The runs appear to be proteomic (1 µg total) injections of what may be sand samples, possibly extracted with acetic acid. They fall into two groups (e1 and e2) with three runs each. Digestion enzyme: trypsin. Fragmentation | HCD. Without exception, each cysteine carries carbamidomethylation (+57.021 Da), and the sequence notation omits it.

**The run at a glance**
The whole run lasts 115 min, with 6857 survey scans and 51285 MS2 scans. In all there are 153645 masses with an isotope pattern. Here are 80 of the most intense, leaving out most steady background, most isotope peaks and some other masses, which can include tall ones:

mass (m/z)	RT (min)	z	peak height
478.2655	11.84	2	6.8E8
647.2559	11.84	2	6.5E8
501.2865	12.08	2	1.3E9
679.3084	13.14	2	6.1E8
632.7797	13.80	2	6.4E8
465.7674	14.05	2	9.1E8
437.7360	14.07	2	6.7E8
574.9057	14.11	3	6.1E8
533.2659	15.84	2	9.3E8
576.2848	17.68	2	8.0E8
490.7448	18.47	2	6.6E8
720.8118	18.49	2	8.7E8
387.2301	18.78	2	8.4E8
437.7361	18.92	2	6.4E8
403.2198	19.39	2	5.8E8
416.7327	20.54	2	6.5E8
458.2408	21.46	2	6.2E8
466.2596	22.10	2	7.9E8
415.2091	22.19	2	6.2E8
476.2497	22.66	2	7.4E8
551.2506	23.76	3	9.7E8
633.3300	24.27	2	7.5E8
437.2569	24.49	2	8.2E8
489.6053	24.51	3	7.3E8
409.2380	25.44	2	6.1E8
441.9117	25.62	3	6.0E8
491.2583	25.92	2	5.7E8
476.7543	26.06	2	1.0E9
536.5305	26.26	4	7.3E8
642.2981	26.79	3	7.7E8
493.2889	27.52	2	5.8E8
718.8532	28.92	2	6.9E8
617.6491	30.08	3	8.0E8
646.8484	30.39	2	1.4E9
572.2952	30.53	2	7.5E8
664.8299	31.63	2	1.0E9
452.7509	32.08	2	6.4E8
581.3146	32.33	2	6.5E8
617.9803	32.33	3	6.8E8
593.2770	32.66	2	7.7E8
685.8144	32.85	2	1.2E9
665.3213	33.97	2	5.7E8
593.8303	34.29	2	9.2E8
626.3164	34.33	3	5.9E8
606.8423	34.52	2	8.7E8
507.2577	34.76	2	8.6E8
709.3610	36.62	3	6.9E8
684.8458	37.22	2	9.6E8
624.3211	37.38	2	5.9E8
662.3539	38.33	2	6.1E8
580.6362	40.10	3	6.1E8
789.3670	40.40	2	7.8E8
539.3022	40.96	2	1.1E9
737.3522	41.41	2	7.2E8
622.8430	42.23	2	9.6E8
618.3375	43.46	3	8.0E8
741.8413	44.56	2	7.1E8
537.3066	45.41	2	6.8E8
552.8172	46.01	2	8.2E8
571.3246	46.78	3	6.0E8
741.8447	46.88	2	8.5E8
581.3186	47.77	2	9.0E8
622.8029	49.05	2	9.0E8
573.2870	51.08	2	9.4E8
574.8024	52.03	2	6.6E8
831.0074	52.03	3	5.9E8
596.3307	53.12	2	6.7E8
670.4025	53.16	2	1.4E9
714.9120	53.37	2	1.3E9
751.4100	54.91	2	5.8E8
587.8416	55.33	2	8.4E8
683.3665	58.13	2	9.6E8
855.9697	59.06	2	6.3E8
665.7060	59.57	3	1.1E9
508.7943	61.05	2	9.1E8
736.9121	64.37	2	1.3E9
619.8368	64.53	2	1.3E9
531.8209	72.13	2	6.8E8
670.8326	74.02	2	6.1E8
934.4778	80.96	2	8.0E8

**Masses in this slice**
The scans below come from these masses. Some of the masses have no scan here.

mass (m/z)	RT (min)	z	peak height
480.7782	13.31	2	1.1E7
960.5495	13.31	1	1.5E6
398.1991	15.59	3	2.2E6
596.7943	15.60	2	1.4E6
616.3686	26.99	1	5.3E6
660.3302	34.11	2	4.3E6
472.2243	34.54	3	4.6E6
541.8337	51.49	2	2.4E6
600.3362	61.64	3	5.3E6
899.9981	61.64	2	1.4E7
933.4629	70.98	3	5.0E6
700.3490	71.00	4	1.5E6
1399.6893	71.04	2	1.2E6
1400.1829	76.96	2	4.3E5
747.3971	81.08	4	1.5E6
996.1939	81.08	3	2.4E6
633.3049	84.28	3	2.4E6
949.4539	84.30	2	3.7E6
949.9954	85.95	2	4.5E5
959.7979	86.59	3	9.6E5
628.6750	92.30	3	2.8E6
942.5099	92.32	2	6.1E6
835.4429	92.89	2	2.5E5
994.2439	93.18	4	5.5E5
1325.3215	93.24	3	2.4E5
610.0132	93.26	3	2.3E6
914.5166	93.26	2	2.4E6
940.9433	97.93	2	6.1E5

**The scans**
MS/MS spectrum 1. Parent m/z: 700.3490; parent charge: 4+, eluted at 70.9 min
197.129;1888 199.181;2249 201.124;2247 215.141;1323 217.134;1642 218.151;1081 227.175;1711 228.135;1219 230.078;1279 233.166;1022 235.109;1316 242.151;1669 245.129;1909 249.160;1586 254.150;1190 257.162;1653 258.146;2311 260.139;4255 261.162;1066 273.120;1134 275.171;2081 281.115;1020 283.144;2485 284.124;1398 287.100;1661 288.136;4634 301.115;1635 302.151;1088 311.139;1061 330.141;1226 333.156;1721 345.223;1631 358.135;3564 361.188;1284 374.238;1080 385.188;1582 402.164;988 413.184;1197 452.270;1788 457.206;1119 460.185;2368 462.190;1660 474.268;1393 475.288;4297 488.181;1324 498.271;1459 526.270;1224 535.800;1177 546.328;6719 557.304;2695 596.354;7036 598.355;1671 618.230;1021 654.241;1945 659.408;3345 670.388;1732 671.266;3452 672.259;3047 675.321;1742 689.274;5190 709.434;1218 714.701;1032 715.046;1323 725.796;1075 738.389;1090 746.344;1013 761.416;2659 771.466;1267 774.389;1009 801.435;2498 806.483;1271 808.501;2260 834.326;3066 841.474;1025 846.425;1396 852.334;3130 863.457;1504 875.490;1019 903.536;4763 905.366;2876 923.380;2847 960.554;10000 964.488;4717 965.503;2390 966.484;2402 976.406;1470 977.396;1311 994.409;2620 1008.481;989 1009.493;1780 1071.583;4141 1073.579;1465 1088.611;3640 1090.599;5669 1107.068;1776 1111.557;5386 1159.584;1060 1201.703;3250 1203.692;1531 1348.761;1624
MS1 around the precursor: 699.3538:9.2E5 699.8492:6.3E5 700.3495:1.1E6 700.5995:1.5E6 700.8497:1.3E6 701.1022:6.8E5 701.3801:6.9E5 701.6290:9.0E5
Peptide matches:
1. NGTETDAYAAVGDNAFLQGPFIATVQK (prob. 99%)
Labelled peaks: {"201.12": "int. TV", "228.14": "int. VQ", "230.08": "int. DN", "233.17": "int. FL-CO", "235.11": "int. AY", "242.15": "int. LQ", "245.13": "a3", "257.16": "y2-H2O", "258.15": "y2-NH3", "261.16": "int. FL", "273.12": "b3", "275.17": "y2", "287.10": "int. GDN", "301.12": "int. DNA", "302.15": "int. GPF", "333.16": "int. NAF", "358.14": "int. GDNA", "374.24": "y3", "402.16": "b4", "452.27": "y8 2+", "475.29": "y4", "535.80": "y10-H2O 2+", "546.33": "y5", "618.23": "b6", "659.41": "y6", "671.27": "b7-H2O", "672.26": "b7-NH3", "689.27": "b7", "806.48": "y7", "834.33": "b8-H2O", "852.33": "b8", "903.54": "y8", "905.37": "b9-H2O", "923.38": "b9", "960.55": "y9", "965.50": "y19-NH3 2+", "976.41": "b10-H2O", "977.40": "b10-NH3", "994.41": "b10", "1071.58": "y10-NH3", "1088.61": "y10", "1201.70": "y11", "1348.76": "y12"}

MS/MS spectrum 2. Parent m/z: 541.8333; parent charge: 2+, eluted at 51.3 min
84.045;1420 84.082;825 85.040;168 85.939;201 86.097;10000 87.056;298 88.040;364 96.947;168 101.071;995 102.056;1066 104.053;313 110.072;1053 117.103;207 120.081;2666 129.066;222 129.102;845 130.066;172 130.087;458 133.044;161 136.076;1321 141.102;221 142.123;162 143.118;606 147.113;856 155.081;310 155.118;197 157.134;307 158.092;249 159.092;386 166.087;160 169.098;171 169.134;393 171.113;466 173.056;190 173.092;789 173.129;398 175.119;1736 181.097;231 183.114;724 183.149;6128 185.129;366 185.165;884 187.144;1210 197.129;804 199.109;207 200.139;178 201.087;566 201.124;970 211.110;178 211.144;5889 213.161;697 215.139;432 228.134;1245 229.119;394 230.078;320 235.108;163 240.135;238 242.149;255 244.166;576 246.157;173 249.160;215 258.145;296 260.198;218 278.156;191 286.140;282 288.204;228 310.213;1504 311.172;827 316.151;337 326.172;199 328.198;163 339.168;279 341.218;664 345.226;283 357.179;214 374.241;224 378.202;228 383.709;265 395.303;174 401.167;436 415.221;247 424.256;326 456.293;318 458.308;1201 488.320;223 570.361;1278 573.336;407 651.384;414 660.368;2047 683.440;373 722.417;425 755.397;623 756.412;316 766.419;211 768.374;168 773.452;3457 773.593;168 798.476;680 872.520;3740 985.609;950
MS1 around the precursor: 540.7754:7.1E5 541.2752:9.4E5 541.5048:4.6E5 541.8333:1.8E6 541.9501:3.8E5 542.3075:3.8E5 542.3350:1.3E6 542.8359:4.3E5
Peptide matches:
1. PLVLSDIVAR (prob. 99%)
Labelled peaks: {"86.10": "L/I immonium", "88.04": "D immonium", "143.12": "int. VA-CO", "158.09": "y1-NH3", "171.11": "int. VA", "173.13": "int. LS-CO", "175.12": "y1", "183.11": "int. LS-H2O", "183.15": "a2", "185.17": "int. LV-CO", "201.12": "int. LS", "211.14": "b2", "213.16": "int. LV", "229.12": "int. DI", "246.16": "y2", "310.21": "b3", "316.15": "int. LSD", "328.20": "y3-NH3", "345.23": "y3", "415.22": "int. VLSD", "458.31": "y4", "573.34": "y5", "660.37": "y6", "773.45": "y7", "872.52": "y8", "985.61": "y9"}

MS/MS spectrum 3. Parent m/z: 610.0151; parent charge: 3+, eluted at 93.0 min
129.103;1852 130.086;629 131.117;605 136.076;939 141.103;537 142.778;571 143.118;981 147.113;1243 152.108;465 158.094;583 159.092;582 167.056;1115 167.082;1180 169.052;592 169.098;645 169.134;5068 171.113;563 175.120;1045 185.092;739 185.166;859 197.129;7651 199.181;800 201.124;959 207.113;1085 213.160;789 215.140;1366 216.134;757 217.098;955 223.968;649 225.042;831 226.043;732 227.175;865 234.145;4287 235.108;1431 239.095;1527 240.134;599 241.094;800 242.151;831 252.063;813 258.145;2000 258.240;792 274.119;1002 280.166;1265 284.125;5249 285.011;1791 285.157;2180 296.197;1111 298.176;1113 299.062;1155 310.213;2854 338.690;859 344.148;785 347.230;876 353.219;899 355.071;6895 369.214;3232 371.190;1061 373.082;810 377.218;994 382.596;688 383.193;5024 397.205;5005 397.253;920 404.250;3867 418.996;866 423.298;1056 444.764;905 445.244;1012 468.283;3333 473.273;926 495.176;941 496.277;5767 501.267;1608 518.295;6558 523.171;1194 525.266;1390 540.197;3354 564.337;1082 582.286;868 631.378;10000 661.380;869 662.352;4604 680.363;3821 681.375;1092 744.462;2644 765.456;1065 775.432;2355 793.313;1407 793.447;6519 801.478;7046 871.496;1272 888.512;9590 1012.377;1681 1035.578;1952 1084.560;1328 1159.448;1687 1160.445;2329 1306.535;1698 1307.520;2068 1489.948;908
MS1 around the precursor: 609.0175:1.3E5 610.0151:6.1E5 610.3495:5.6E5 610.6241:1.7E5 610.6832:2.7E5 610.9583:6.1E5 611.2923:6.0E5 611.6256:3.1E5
Peptide matches:
1. VPADIPSLFSGLLNGLSK (prob. 98%)
Labelled peaks: {"129.10": "y1-H2O", "130.09": "y1-NH3", "141.10": "int. PA-CO", "143.12": "int. GL-CO", "147.11": "y1", "167.08": "int. PS-H2O", "169.10": "int. PA", "169.13": "a2", "171.11": "int. GL", "185.09": "int. PS", "197.13": "b2", "199.18": "int. LL-CO", "201.12": "int. SL", "207.11": "int. FS-CO", "216.13": "y2-H2O", "217.10": "int. FS-H2O", "227.18": "int. LL", "234.15": "y2", "235.11": "int. FS", "240.13": "int. SGL-H2O", "258.15": "int. SGL", "280.17": "int. IPS-H2O", "284.13": "int. PAD", "285.16": "int. LNG", "298.18": "int. IPS", "347.23": "y3", "383.19": "b4", "404.25": "y4", "444.76": "y9 2+", "445.24": "int. PSLF", "468.28": "a5", "496.28": "b5", "501.27": "y5-NH3", "518.30": "y5", "631.38": "y6", "662.35": "b7-H2O", "680.36": "b7", "744.46": "y7", "765.46": "a8", "775.43": "b8-H2O", "793.45": "b8", "801.48": "y8", "871.50": "y9-NH3", "888.51": "y9", "1035.58": "y10", "1084.56": "b11"}

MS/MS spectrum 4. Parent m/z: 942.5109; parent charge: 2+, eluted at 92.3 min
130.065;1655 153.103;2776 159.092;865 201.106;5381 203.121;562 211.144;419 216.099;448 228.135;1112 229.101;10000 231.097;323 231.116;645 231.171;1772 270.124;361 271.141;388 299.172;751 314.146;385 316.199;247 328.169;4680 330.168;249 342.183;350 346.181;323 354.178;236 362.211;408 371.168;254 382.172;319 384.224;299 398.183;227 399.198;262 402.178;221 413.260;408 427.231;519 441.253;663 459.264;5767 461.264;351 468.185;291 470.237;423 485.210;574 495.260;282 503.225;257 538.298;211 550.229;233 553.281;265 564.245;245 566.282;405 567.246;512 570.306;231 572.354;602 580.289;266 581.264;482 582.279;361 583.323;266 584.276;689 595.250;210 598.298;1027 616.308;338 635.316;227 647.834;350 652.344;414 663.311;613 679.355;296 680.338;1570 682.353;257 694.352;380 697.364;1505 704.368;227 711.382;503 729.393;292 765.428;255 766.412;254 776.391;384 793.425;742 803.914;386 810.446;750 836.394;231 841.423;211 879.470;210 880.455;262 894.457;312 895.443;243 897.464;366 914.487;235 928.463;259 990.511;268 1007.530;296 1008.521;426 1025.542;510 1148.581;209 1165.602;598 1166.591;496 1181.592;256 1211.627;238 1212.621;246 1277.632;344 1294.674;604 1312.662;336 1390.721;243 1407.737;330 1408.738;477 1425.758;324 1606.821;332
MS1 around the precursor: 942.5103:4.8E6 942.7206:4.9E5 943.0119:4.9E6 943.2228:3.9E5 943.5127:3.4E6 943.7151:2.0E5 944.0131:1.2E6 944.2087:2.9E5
Peptide matches:
1. INAQGNVLSQWTLPMVL (prob. 99%)
Labelled peaks: {"159.09": "W immonium", "228.14": "b2", "231.17": "y2", "271.14": "int. GNV", "299.17": "b3", "314.15": "int. NAQ", "328.17": "int. PMV", "342.18": "int. LPM", "362.21": "y3", "371.17": "int. NAQG", "384.22": "int. GNVL", "399.20": "int. QGNV", "402.18": "int. SQW", "427.23": "b4", "441.25": "y4-H2O", "459.26": "y4", "503.23": "int. SQWT", "572.35": "y5", "580.29": "b6-H2O", "581.26": "b6-NH3", "598.30": "b6", "679.36": "b7-H2O", "680.34": "b7-NH3", "697.36": "b7", "793.43": "b8-NH3", "810.45": "b8", "879.47": "b9-H2O", "880.46": "b9-NH3", "1007.53": "b10-H2O", "1008.52": "b10-NH3", "1025.54": "b10", "1211.63": "b11", "1212.62": "b11 13C", "1294.67": "b12-H2O", "1312.66": "b12", "1407.74": "b13-H2O", "1408.74": "b13-NH3", "1425.76": "b13"}

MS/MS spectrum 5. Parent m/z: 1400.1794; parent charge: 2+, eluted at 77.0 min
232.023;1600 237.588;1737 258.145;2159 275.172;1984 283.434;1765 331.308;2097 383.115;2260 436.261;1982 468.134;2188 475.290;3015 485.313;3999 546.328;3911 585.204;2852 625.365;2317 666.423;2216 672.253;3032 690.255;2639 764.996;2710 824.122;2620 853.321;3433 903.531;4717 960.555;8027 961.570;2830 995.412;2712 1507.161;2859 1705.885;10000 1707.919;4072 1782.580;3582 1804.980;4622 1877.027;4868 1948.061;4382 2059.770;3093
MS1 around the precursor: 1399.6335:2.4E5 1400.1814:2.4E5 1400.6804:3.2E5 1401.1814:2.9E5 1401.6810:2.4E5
Against scan 1, this peptide measures about 0.98 Da heavier. Recurring here: that scan's y2, y4, y5, y8 and y9. Moved by the same mass: that scan's b7 to 690.26, b8 to 853.32.
Peptide matches:
1. N[Deamidated]GTETDAYAAVGDNAFLQGPFIATVQK (prob. 80%)
Labelled peaks: {"258.15": "y2-NH3", "275.17": "y2", "475.29": "y4", "546.33": "y5", "672.25": "b7-H2O", "690.26": "b7", "853.32": "b8", "903.53": "y8", "960.56": "y9", "995.41": "b10", "1705.89": "y16", "1804.98": "y17"}

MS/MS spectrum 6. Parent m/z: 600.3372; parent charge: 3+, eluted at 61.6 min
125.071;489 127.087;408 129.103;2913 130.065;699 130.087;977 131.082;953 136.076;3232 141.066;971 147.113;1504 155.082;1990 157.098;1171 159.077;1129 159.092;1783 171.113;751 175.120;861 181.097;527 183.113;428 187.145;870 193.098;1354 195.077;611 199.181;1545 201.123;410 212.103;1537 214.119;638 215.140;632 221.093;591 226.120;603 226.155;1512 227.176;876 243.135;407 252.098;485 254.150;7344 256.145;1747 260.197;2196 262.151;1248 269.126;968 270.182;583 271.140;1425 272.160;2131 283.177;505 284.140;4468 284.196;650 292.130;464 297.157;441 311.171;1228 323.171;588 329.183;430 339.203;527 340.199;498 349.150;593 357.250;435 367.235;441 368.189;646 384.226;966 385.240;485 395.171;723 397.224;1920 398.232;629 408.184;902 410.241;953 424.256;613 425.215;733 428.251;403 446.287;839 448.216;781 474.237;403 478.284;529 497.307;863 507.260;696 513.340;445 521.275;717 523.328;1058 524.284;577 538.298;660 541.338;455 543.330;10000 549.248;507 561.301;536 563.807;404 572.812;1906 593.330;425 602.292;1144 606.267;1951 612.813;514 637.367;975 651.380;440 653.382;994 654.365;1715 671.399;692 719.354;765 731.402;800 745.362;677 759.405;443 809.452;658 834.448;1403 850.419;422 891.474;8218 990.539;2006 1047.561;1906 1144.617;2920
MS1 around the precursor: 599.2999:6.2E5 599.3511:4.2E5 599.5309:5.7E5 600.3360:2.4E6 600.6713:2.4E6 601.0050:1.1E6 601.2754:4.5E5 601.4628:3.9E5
Peptide matches:
1. GTIIGVNPGVGYQPWLK (prob. 99%)
Labelled peaks: {"127.09": "int. PG-CO", "129.10": "y1-H2O", "130.09": "y1-NH3", "131.08": "a2", "136.08": "Y immonium", "141.07": "b2-H2O", "147.11": "y1", "155.08": "int. PG", "157.10": "int. GV", "159.08": "b2", "159.09": "W immonium", "171.11": "int. IG", "187.15": "int. TI-CO", "193.10": "int. GY-CO", "199.18": "int. II-CO", "212.10": "int. NP", "214.12": "int. VN", "215.14": "int. TI", "221.09": "int. GY", "226.12": "int. QP", "227.18": "int. II", "254.15": "b3-H2O", "256.15": "int. PW-CO", "260.20": "y2", "269.13": "int. NPG", "270.18": "int. IGV", "271.14": "int. GVN", "272.16": "b3", "284.14": "int. PW", "284.20": "int. IIG", "292.13": "int. YQ", "311.17": "int. VNP", "349.15": "int. GYQ", "367.24": "b4-H2O", "384.23": "int. IGVN", "397.22": "int. PWL", "424.26": "b5-H2O", "474.24": "int. PGVGY", "513.34": "a6", "523.33": "b6-H2O", "524.28": "y9 2+", "541.34": "b6", "543.33": "y4", "572.81": "y10 2+", "602.29": "int. PGVGYQ", "637.37": "b7-H2O", "654.37": "y5-NH3", "809.45": "b9", "834.45": "y6", "891.47": "y7", "990.54": "y8", "1047.56": "y9", "1144.62": "y10"}

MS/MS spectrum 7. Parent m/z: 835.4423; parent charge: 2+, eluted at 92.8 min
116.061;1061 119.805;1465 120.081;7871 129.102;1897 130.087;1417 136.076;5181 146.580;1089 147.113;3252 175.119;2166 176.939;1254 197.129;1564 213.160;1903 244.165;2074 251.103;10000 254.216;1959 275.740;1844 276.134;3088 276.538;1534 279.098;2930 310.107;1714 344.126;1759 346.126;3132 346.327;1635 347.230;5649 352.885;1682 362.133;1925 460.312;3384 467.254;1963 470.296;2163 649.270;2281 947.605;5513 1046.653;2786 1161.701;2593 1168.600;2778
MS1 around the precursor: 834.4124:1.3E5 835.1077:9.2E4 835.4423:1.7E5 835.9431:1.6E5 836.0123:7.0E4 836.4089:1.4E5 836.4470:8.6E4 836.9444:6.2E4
Peptide matches:
1. DYTEDVLFQVLSLK (prob. 99%)
Labelled peaks: {"120.08": "F immonium", "129.10": "y1-H2O", "130.09": "y1-NH3", "136.08": "Y immonium", "147.11": "y1", "213.16": "int. VL", "251.10": "a2", "276.13": "int. FQ", "279.10": "b2", "346.13": "int. TED", "347.23": "y3", "362.13": "b3-H2O", "460.31": "y4", "947.61": "y8", "1046.65": "y9", "1161.70": "y10"}

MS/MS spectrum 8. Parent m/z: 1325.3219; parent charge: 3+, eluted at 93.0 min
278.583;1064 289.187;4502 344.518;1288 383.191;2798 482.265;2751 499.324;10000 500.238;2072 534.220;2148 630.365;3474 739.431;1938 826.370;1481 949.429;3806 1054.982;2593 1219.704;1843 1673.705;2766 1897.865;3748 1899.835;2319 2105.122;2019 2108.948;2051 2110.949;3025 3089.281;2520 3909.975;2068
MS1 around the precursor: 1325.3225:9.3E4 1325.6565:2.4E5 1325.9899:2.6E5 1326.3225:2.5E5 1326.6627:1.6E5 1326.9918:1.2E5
Peptide matches:
1. AIEDAFPGLDVPLLLAETPNPQFGDYQCNSAMPIAAK (prob. 60%)
Labelled peaks: {"289.19": "y3", "383.19": "int. PGLD", "499.32": "y5", "500.24": "b5", "630.37": "y6", "949.43": "y17 2+", "1054.98": "y19 2+", "1897.87": "y17", "2108.95": "y19"}

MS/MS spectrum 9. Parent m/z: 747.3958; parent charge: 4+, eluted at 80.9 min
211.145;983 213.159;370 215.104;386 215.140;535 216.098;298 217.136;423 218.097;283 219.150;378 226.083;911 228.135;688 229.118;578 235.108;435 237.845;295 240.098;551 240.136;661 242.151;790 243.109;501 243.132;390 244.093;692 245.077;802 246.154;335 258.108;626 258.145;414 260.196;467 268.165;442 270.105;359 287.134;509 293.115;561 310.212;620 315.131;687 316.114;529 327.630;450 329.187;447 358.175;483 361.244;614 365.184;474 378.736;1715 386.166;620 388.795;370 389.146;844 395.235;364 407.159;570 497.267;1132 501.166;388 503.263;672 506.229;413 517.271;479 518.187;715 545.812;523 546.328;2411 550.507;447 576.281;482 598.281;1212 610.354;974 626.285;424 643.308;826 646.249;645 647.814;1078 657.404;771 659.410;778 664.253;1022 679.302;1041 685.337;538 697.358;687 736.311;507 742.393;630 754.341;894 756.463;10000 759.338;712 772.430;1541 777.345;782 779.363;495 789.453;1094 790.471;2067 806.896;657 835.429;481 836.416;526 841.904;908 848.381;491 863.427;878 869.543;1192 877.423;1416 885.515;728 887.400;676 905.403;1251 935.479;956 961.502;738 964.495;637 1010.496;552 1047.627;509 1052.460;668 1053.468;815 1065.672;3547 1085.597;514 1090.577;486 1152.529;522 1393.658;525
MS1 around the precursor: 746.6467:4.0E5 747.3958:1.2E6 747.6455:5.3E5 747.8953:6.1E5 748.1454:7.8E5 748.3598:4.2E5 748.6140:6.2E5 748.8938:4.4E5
Peptide matches:
1. ENYEQIAGFVQGTVAENAPVIPISAQLK (prob. 90%)
Labelled peaks: {"216.10": "a2", "226.08": "b2-H2O", "240.14": "int. GTV-H2O", "242.15": "int. IAG", "244.09": "b2", "258.15": "int. GTV", "260.20": "y2", "268.17": "int. APV", "287.13": "int. QGT", "310.21": "int. PVI", "315.13": "int. AEN", "378.74": "y7 2+", "386.17": "int. AENA", "389.15": "b3-H2O", "407.16": "b3", "518.19": "b4-H2O", "546.33": "y5", "610.35": "int. PISAQL", "646.25": "b5-H2O", "659.41": "y6", "664.25": "b5", "756.46": "y7", "759.34": "b6-H2O", "777.35": "b6", "848.38": "b7", "869.54": "y8", "887.40": "b8-H2O", "905.40": "b8", "1052.46": "b9", "1053.47": "b9 13C", "1065.67": "y10"}

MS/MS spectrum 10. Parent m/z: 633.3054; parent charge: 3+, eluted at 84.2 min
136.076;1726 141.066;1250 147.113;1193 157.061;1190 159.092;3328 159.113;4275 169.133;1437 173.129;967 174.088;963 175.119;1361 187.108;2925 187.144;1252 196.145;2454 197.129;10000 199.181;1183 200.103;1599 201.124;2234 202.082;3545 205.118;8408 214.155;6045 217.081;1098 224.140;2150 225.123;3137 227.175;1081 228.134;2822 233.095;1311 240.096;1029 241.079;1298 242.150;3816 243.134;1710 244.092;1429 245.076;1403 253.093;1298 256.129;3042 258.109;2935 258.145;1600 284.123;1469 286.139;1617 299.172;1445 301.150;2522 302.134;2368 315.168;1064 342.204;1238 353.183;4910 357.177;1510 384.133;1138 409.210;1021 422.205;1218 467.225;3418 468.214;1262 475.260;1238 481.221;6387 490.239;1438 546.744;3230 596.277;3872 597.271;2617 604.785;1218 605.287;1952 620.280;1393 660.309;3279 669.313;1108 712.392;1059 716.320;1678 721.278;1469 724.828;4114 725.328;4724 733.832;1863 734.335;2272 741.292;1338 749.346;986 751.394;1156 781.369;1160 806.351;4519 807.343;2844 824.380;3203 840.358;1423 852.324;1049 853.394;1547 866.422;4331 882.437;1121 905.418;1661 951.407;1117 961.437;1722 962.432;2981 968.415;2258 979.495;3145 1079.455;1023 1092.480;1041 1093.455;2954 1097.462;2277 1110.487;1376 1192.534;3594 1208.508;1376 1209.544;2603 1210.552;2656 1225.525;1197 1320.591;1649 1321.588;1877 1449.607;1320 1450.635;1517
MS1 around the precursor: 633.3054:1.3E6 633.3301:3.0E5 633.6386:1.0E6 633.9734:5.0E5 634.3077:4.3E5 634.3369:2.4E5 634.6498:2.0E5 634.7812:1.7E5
Peptide matches:
1. QLQDELDHMVQELNSV (prob. 90%)
Labelled peaks: {"174.09": "int. NS-CO", "187.11": "y2-H2O", "202.08": "int. NS", "205.12": "y2", "214.16": "a2", "217.08": "int. DE-CO", "224.14": "b2-H2O", "225.12": "b2-NH3", "228.13": "int. VQ", "240.10": "int. QE-H2O", "242.15": "b2", "243.13": "int. EL", "244.09": "int. QD", "245.08": "int. DE", "253.09": "int. DH", "258.11": "int. QE", "301.15": "y3-H2O", "302.13": "y3-NH3", "315.17": "int. LNS", "353.18": "b3-NH3", "357.18": "int. LQD", "384.13": "int. DHM", "467.23": "b4-H2O", "468.21": "b4-NH3", "481.22": "b8-H2O 2+", "546.74": "b9-H2O 2+", "605.29": "b10 2+", "660.31": "b11-H2O 2+", "669.31": "b11 2+", "724.83": "b12-H2O 2+", "725.33": "b12-H2O 2+ 13C", "733.83": "b12 2+", "734.34": "b12 2+ 13C", "781.37": "b13-H2O 2+", "824.38": "b7-H2O", "961.44": "b8-H2O", "1092.48": "b9-H2O", "1093.46": "b9-NH3", "1110.49": "b9", "1192.53": "b10-NH3", "1320.59": "b11-NH3", "1321.59": "b11-NH3 13C"}

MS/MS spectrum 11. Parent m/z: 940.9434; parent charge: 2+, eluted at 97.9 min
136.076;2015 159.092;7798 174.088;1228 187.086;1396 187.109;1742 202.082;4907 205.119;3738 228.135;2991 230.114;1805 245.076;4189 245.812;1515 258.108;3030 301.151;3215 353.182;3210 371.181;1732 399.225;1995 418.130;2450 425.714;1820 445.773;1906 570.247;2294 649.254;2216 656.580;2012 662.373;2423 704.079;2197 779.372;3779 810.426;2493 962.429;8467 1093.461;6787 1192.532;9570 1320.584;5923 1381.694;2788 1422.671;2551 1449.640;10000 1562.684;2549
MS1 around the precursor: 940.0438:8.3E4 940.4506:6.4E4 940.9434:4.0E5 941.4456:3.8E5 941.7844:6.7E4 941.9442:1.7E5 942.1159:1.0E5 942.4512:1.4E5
Peptide matches:
1. [Gln->pyro-Glu]-QLQDELDHMVQELNSV (prob. 90%)
Labelled peaks: {"174.09": "int. NS-CO", "187.11": "y2-H2O", "202.08": "int. NS", "205.12": "y2", "228.14": "int. VQ", "230.11": "int. QE-CO", "245.08": "int. DE", "258.11": "int. QE", "301.15": "y3-H2O", "353.18": "b3", "962.43": "b8", "1093.46": "b9", "1192.53": "b10", "1320.58": "b11", "1449.64": "b12"}

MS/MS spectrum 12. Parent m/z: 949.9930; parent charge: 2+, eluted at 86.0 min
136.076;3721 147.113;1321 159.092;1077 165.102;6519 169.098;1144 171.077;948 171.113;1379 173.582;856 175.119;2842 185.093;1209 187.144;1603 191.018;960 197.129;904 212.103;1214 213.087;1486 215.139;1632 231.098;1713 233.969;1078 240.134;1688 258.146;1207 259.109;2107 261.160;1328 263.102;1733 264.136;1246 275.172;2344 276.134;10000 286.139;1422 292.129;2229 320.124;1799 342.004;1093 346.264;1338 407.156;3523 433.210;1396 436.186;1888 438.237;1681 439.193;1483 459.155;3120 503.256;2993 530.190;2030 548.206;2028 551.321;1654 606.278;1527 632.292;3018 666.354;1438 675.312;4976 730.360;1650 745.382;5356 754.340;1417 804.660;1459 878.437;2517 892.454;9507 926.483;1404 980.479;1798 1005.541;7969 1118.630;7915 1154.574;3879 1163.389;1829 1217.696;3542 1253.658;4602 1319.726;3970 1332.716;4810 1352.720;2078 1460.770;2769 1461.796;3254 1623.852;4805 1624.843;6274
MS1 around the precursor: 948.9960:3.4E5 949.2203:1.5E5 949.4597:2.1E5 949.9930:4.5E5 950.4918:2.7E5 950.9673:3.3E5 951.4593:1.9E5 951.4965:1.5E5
Peptide matches:
1. FQYQDVLLFLEAQER (prob. 99%)
Labelled peaks: {"136.08": "Y immonium", "175.12": "y1", "259.11": "b2-NH3", "261.16": "int. LF", "264.14": "int. QY-CO", "276.13": "b2", "292.13": "int. QY", "407.16": "int. YQD", "439.19": "b3", "503.26": "y4", "632.29": "y5", "745.38": "y6", "892.45": "y7", "1005.54": "y8", "1118.63": "y9", "1154.57": "b9", "1217.70": "y10", "1332.72": "y11", "1460.77": "y12", "1623.85": "y13", "1624.84": "y13 13C"}
Probably mixed in: ETMDAVVNNIFDLYAGK, 2+, precursor 950.47. Ions: y1 147.11, b2 231.10, y3 275.17, y4 438.24, y5 551.32, y11 1253.66, y12 1352.72

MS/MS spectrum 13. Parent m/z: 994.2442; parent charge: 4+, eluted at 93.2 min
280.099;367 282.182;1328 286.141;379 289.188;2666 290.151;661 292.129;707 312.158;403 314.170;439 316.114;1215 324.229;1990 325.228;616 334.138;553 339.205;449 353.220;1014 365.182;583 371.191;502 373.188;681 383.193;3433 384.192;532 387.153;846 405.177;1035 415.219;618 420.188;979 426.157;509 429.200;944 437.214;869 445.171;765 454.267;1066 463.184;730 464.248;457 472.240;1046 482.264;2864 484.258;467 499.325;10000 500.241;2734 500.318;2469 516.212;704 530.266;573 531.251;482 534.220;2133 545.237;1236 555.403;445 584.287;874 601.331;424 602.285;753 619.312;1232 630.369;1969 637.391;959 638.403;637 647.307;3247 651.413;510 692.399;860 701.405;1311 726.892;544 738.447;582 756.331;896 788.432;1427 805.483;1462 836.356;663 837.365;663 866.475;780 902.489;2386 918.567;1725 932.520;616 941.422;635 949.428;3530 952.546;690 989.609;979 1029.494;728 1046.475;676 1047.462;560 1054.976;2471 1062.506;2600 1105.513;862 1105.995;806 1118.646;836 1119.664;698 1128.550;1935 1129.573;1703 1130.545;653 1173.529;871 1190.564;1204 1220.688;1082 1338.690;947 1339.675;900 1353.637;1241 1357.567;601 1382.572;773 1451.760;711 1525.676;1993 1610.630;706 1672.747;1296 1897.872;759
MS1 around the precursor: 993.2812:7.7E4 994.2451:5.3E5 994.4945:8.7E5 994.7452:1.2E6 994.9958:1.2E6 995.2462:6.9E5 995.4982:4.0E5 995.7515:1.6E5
Peptide matches:
1. AIEDAFPGLDVPLLLAETPNPQFGDYQCNSAMPIAAK (prob. 99%)
Labelled peaks: {"282.18": "int. PIA", "286.14": "int. GLD", "289.19": "y3", "292.13": "int. YQ", "312.16": "int. DVP", "314.17": "b3", "316.11": "int. EDA", "324.23": "int. PLL", "334.14": "int. DAF", "353.22": "int. PIAA", "373.19": "int. PQF", "383.19": "int. PGLD", "415.22": "int. LAET", "429.20": "b4", "437.21": "int. PNPQ", "463.18": "int. EDAF", "472.24": "a5", "482.26": "int. PGLDV", "499.33": "y5", "500.24": "b5", "545.24": "int. PQFGD", "584.29": "int. PNPQF", "619.31": "a6", "630.37": "y6", "637.39": "int. PLLLAE", "647.31": "b6", "701.41": "y7", "788.43": "y8", "902.49": "y9", "949.43": "y17 2+", "1029.49": "b10", "1046.48": "y19-NH3 2+", "1054.98": "y19 2+", "1062.51": "y10", "1105.51": "y20 2+", "1128.55": "b11", "1173.53": "y11-NH3", "1190.56": "y11", "1338.69": "b13", "1353.64": "y12", "1451.76": "b14", "1525.68": "y14", "1672.75": "y15", "1897.87": "y17"}

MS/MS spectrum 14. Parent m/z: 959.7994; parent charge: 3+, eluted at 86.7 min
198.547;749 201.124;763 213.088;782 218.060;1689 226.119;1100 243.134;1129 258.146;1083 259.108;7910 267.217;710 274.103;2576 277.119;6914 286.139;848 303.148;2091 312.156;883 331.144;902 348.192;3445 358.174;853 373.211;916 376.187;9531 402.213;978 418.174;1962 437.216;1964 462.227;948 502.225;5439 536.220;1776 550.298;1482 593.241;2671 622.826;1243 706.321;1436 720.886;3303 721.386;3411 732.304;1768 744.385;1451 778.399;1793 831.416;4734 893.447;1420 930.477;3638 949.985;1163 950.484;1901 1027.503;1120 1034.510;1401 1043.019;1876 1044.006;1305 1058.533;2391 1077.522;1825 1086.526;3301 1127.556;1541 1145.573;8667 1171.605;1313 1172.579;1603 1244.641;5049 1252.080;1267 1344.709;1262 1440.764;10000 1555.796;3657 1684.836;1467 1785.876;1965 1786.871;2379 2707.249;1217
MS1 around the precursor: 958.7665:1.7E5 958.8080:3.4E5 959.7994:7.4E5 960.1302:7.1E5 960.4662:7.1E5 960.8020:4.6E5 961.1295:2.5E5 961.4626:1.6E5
Peptide matches:
1. [Acetyl]-SFVCGISGELTEDPVVSQVSGHIFDR (prob. 99%)
Labelled peaks: {"201.12": "int. IS", "213.09": "int. DP", "218.06": "int. CG", "243.13": "int. EL", "258.15": "int. GIS", "259.11": "b2-H2O", "274.10": "int. SGE", "277.12": "b2", "312.16": "int. DPV", "331.14": "int. CGI", "348.19": "a3", "358.17": "b3-H2O", "376.19": "b3", "418.17": "int. CGIS", "437.22": "y3", "536.22": "b4", "550.30": "y4", "593.24": "b5", "622.83": "y11 2+", "706.32": "b6", "720.89": "y13 2+", "721.39": "y13 2+ 13C", "744.39": "y6", "778.40": "y14 2+", "831.42": "y7", "893.45": "y16 2+", "930.48": "y8", "949.99": "y17 2+", "950.48": "y17 2+ 13C", "1034.51": "y19-NH3 2+", "1043.02": "y19 2+", "1058.53": "y9", "1077.52": "y20-H2O 2+", "1086.53": "y20 2+", "1127.56": "y10-H2O", "1145.57": "y10", "1244.64": "y11", "1440.76": "y13", "1555.80": "y14", "1684.84": "y15", "1785.88": "y16", "1786.87": "y16 13C"}

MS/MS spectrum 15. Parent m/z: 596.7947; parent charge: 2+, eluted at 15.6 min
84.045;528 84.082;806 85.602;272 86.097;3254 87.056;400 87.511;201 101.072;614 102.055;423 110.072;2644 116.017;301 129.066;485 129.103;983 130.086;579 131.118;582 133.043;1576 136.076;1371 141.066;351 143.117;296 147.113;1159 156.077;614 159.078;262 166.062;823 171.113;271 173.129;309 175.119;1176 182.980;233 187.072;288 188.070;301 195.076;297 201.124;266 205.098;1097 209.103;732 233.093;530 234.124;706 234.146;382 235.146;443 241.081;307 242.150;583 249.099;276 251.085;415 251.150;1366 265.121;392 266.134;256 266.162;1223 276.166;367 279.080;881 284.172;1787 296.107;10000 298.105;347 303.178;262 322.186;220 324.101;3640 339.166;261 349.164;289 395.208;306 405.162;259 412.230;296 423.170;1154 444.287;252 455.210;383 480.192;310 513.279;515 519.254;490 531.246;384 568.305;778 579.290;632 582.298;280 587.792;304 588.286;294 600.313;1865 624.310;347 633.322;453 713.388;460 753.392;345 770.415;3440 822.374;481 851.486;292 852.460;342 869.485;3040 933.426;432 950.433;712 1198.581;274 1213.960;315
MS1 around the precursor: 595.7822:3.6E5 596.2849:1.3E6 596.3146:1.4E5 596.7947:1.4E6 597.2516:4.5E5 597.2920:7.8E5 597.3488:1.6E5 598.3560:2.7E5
Peptide matches:
1. CYVGISTQHK (prob. 99%)
Labelled peaks: {"84.05": "Q-NH3 immonium", "84.08": "K-NH3 immonium", "86.10": "L/I immonium", "101.07": "Q immonium", "110.07": "H immonium", "129.10": "y1-H2O", "130.09": "y1-NH3", "133.04": "a1", "136.08": "Y immonium", "143.12": "int. GI-CO", "147.11": "y1", "171.11": "int. GI", "173.13": "int. IS-CO", "201.12": "int. IS", "266.16": "y2-H2O", "284.17": "y2", "296.11": "a2", "324.10": "b2", "395.21": "y3-NH3", "405.16": "b3-H2O", "412.23": "y3", "423.17": "b3", "480.19": "b4", "513.28": "y4", "582.30": "y5-H2O", "587.79": "prec-H2O 2+", "588.29": "prec-NH3 2+", "600.31": "y5", "713.39": "y6", "753.39": "y7-NH3", "770.42": "y7", "852.46": "y8-NH3", "869.49": "y8"}

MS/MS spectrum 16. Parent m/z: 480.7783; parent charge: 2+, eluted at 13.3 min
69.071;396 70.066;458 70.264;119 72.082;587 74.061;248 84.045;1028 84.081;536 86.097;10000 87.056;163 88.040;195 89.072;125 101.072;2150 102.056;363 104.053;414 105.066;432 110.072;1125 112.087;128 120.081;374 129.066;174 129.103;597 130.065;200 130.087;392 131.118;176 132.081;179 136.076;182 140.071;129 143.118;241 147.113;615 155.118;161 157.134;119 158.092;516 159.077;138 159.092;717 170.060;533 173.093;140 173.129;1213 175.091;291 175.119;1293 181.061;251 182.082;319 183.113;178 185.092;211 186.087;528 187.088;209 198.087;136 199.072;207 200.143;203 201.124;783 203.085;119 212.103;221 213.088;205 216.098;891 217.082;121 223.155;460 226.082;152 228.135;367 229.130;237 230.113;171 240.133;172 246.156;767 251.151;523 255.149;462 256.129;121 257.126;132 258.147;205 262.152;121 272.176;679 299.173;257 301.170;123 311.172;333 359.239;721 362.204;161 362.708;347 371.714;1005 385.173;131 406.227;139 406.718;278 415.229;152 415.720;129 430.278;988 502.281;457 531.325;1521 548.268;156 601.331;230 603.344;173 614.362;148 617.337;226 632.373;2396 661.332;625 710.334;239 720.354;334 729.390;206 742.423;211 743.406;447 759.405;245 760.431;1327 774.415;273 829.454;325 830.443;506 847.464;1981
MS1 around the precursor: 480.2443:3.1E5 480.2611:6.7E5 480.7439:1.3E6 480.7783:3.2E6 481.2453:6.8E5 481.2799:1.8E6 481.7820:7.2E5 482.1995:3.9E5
Peptide matches:
1. ISQTTAIAR (prob. 99%)
Labelled peaks: {"74.06": "T immonium", "84.05": "Q-NH3 immonium", "86.10": "L/I immonium", "101.07": "Q immonium", "112.09": "R-NH3 immonium", "158.09": "y1-NH3", "173.09": "int. TA", "173.13": "a2", "175.12": "y1", "183.11": "b2-H2O", "198.09": "int. SQ-H2O", "201.12": "b2", "212.10": "int. QT-H2O", "216.10": "int. SQ", "229.13": "y2-NH3", "230.11": "int. QT", "246.16": "y2", "311.17": "b3-H2O", "359.24": "y3", "371.71": "y7-H2O 2+", "415.23": "y8-H2O 2+", "415.72": "y8-NH3 2+", "430.28": "y4", "531.33": "y5", "614.36": "y6-H2O", "632.37": "y6", "742.42": "y7-H2O", "743.41": "y7-NH3", "760.43": "y7", "829.45": "y8-H2O", "830.44": "y8-NH3", "847.46": "y8"}

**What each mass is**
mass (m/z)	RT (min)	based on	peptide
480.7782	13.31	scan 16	ISQTTAIAR
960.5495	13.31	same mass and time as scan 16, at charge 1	ISQTTAIAR
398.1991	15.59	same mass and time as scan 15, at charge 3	CYVGISTQHK
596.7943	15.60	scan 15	CYVGISTQHK
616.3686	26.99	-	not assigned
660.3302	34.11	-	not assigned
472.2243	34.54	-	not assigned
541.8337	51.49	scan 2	PLVLSDIVAR
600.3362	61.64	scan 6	GTIIGVNPGVGYQPWLK
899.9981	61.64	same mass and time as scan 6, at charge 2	GTIIGVNPGVGYQPWLK
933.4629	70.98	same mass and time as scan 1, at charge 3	NGTETDAYAAVGDNAFLQGPFIATVQK
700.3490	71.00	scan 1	NGTETDAYAAVGDNAFLQGPFIATVQK
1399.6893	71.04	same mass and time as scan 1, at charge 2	NGTETDAYAAVGDNAFLQGPFIATVQK
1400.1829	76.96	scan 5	N[Deamidated]GTETDAYAAVGDNAFLQGPFIATVQK (uncertain)
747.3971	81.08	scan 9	ENYEQIAGFVQGTVAENAPVIPISAQLK
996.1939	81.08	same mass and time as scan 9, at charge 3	ENYEQIAGFVQGTVAENAPVIPISAQLK
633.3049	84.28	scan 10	QLQDELDHMVQELNSV
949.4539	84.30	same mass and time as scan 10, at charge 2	QLQDELDHMVQELNSV
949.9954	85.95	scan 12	FQYQDVLLFLEAQER
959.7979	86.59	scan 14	[Acetyl]-SFVCGISGELTEDPVVSQVSGHIFDR
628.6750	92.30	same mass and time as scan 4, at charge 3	INAQGNVLSQWTLPMVL
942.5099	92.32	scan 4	INAQGNVLSQWTLPMVL
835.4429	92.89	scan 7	DYTEDVLFQVLSLK
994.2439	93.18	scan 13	AIEDAFPGLDVPLLLAETPNPQFGDYQCNSAMPIAAK
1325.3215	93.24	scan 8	AIEDAFPGLDVPLLLAETPNPQFGDYQCNSAMPIAAK (uncertain)
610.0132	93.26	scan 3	VPADIPSLFSGLLNGLSK
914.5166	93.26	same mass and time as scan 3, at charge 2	VPADIPSLFSGLLNGLSK
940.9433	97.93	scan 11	[Gln->pyro-Glu]-QLQDELDHMVQELNSV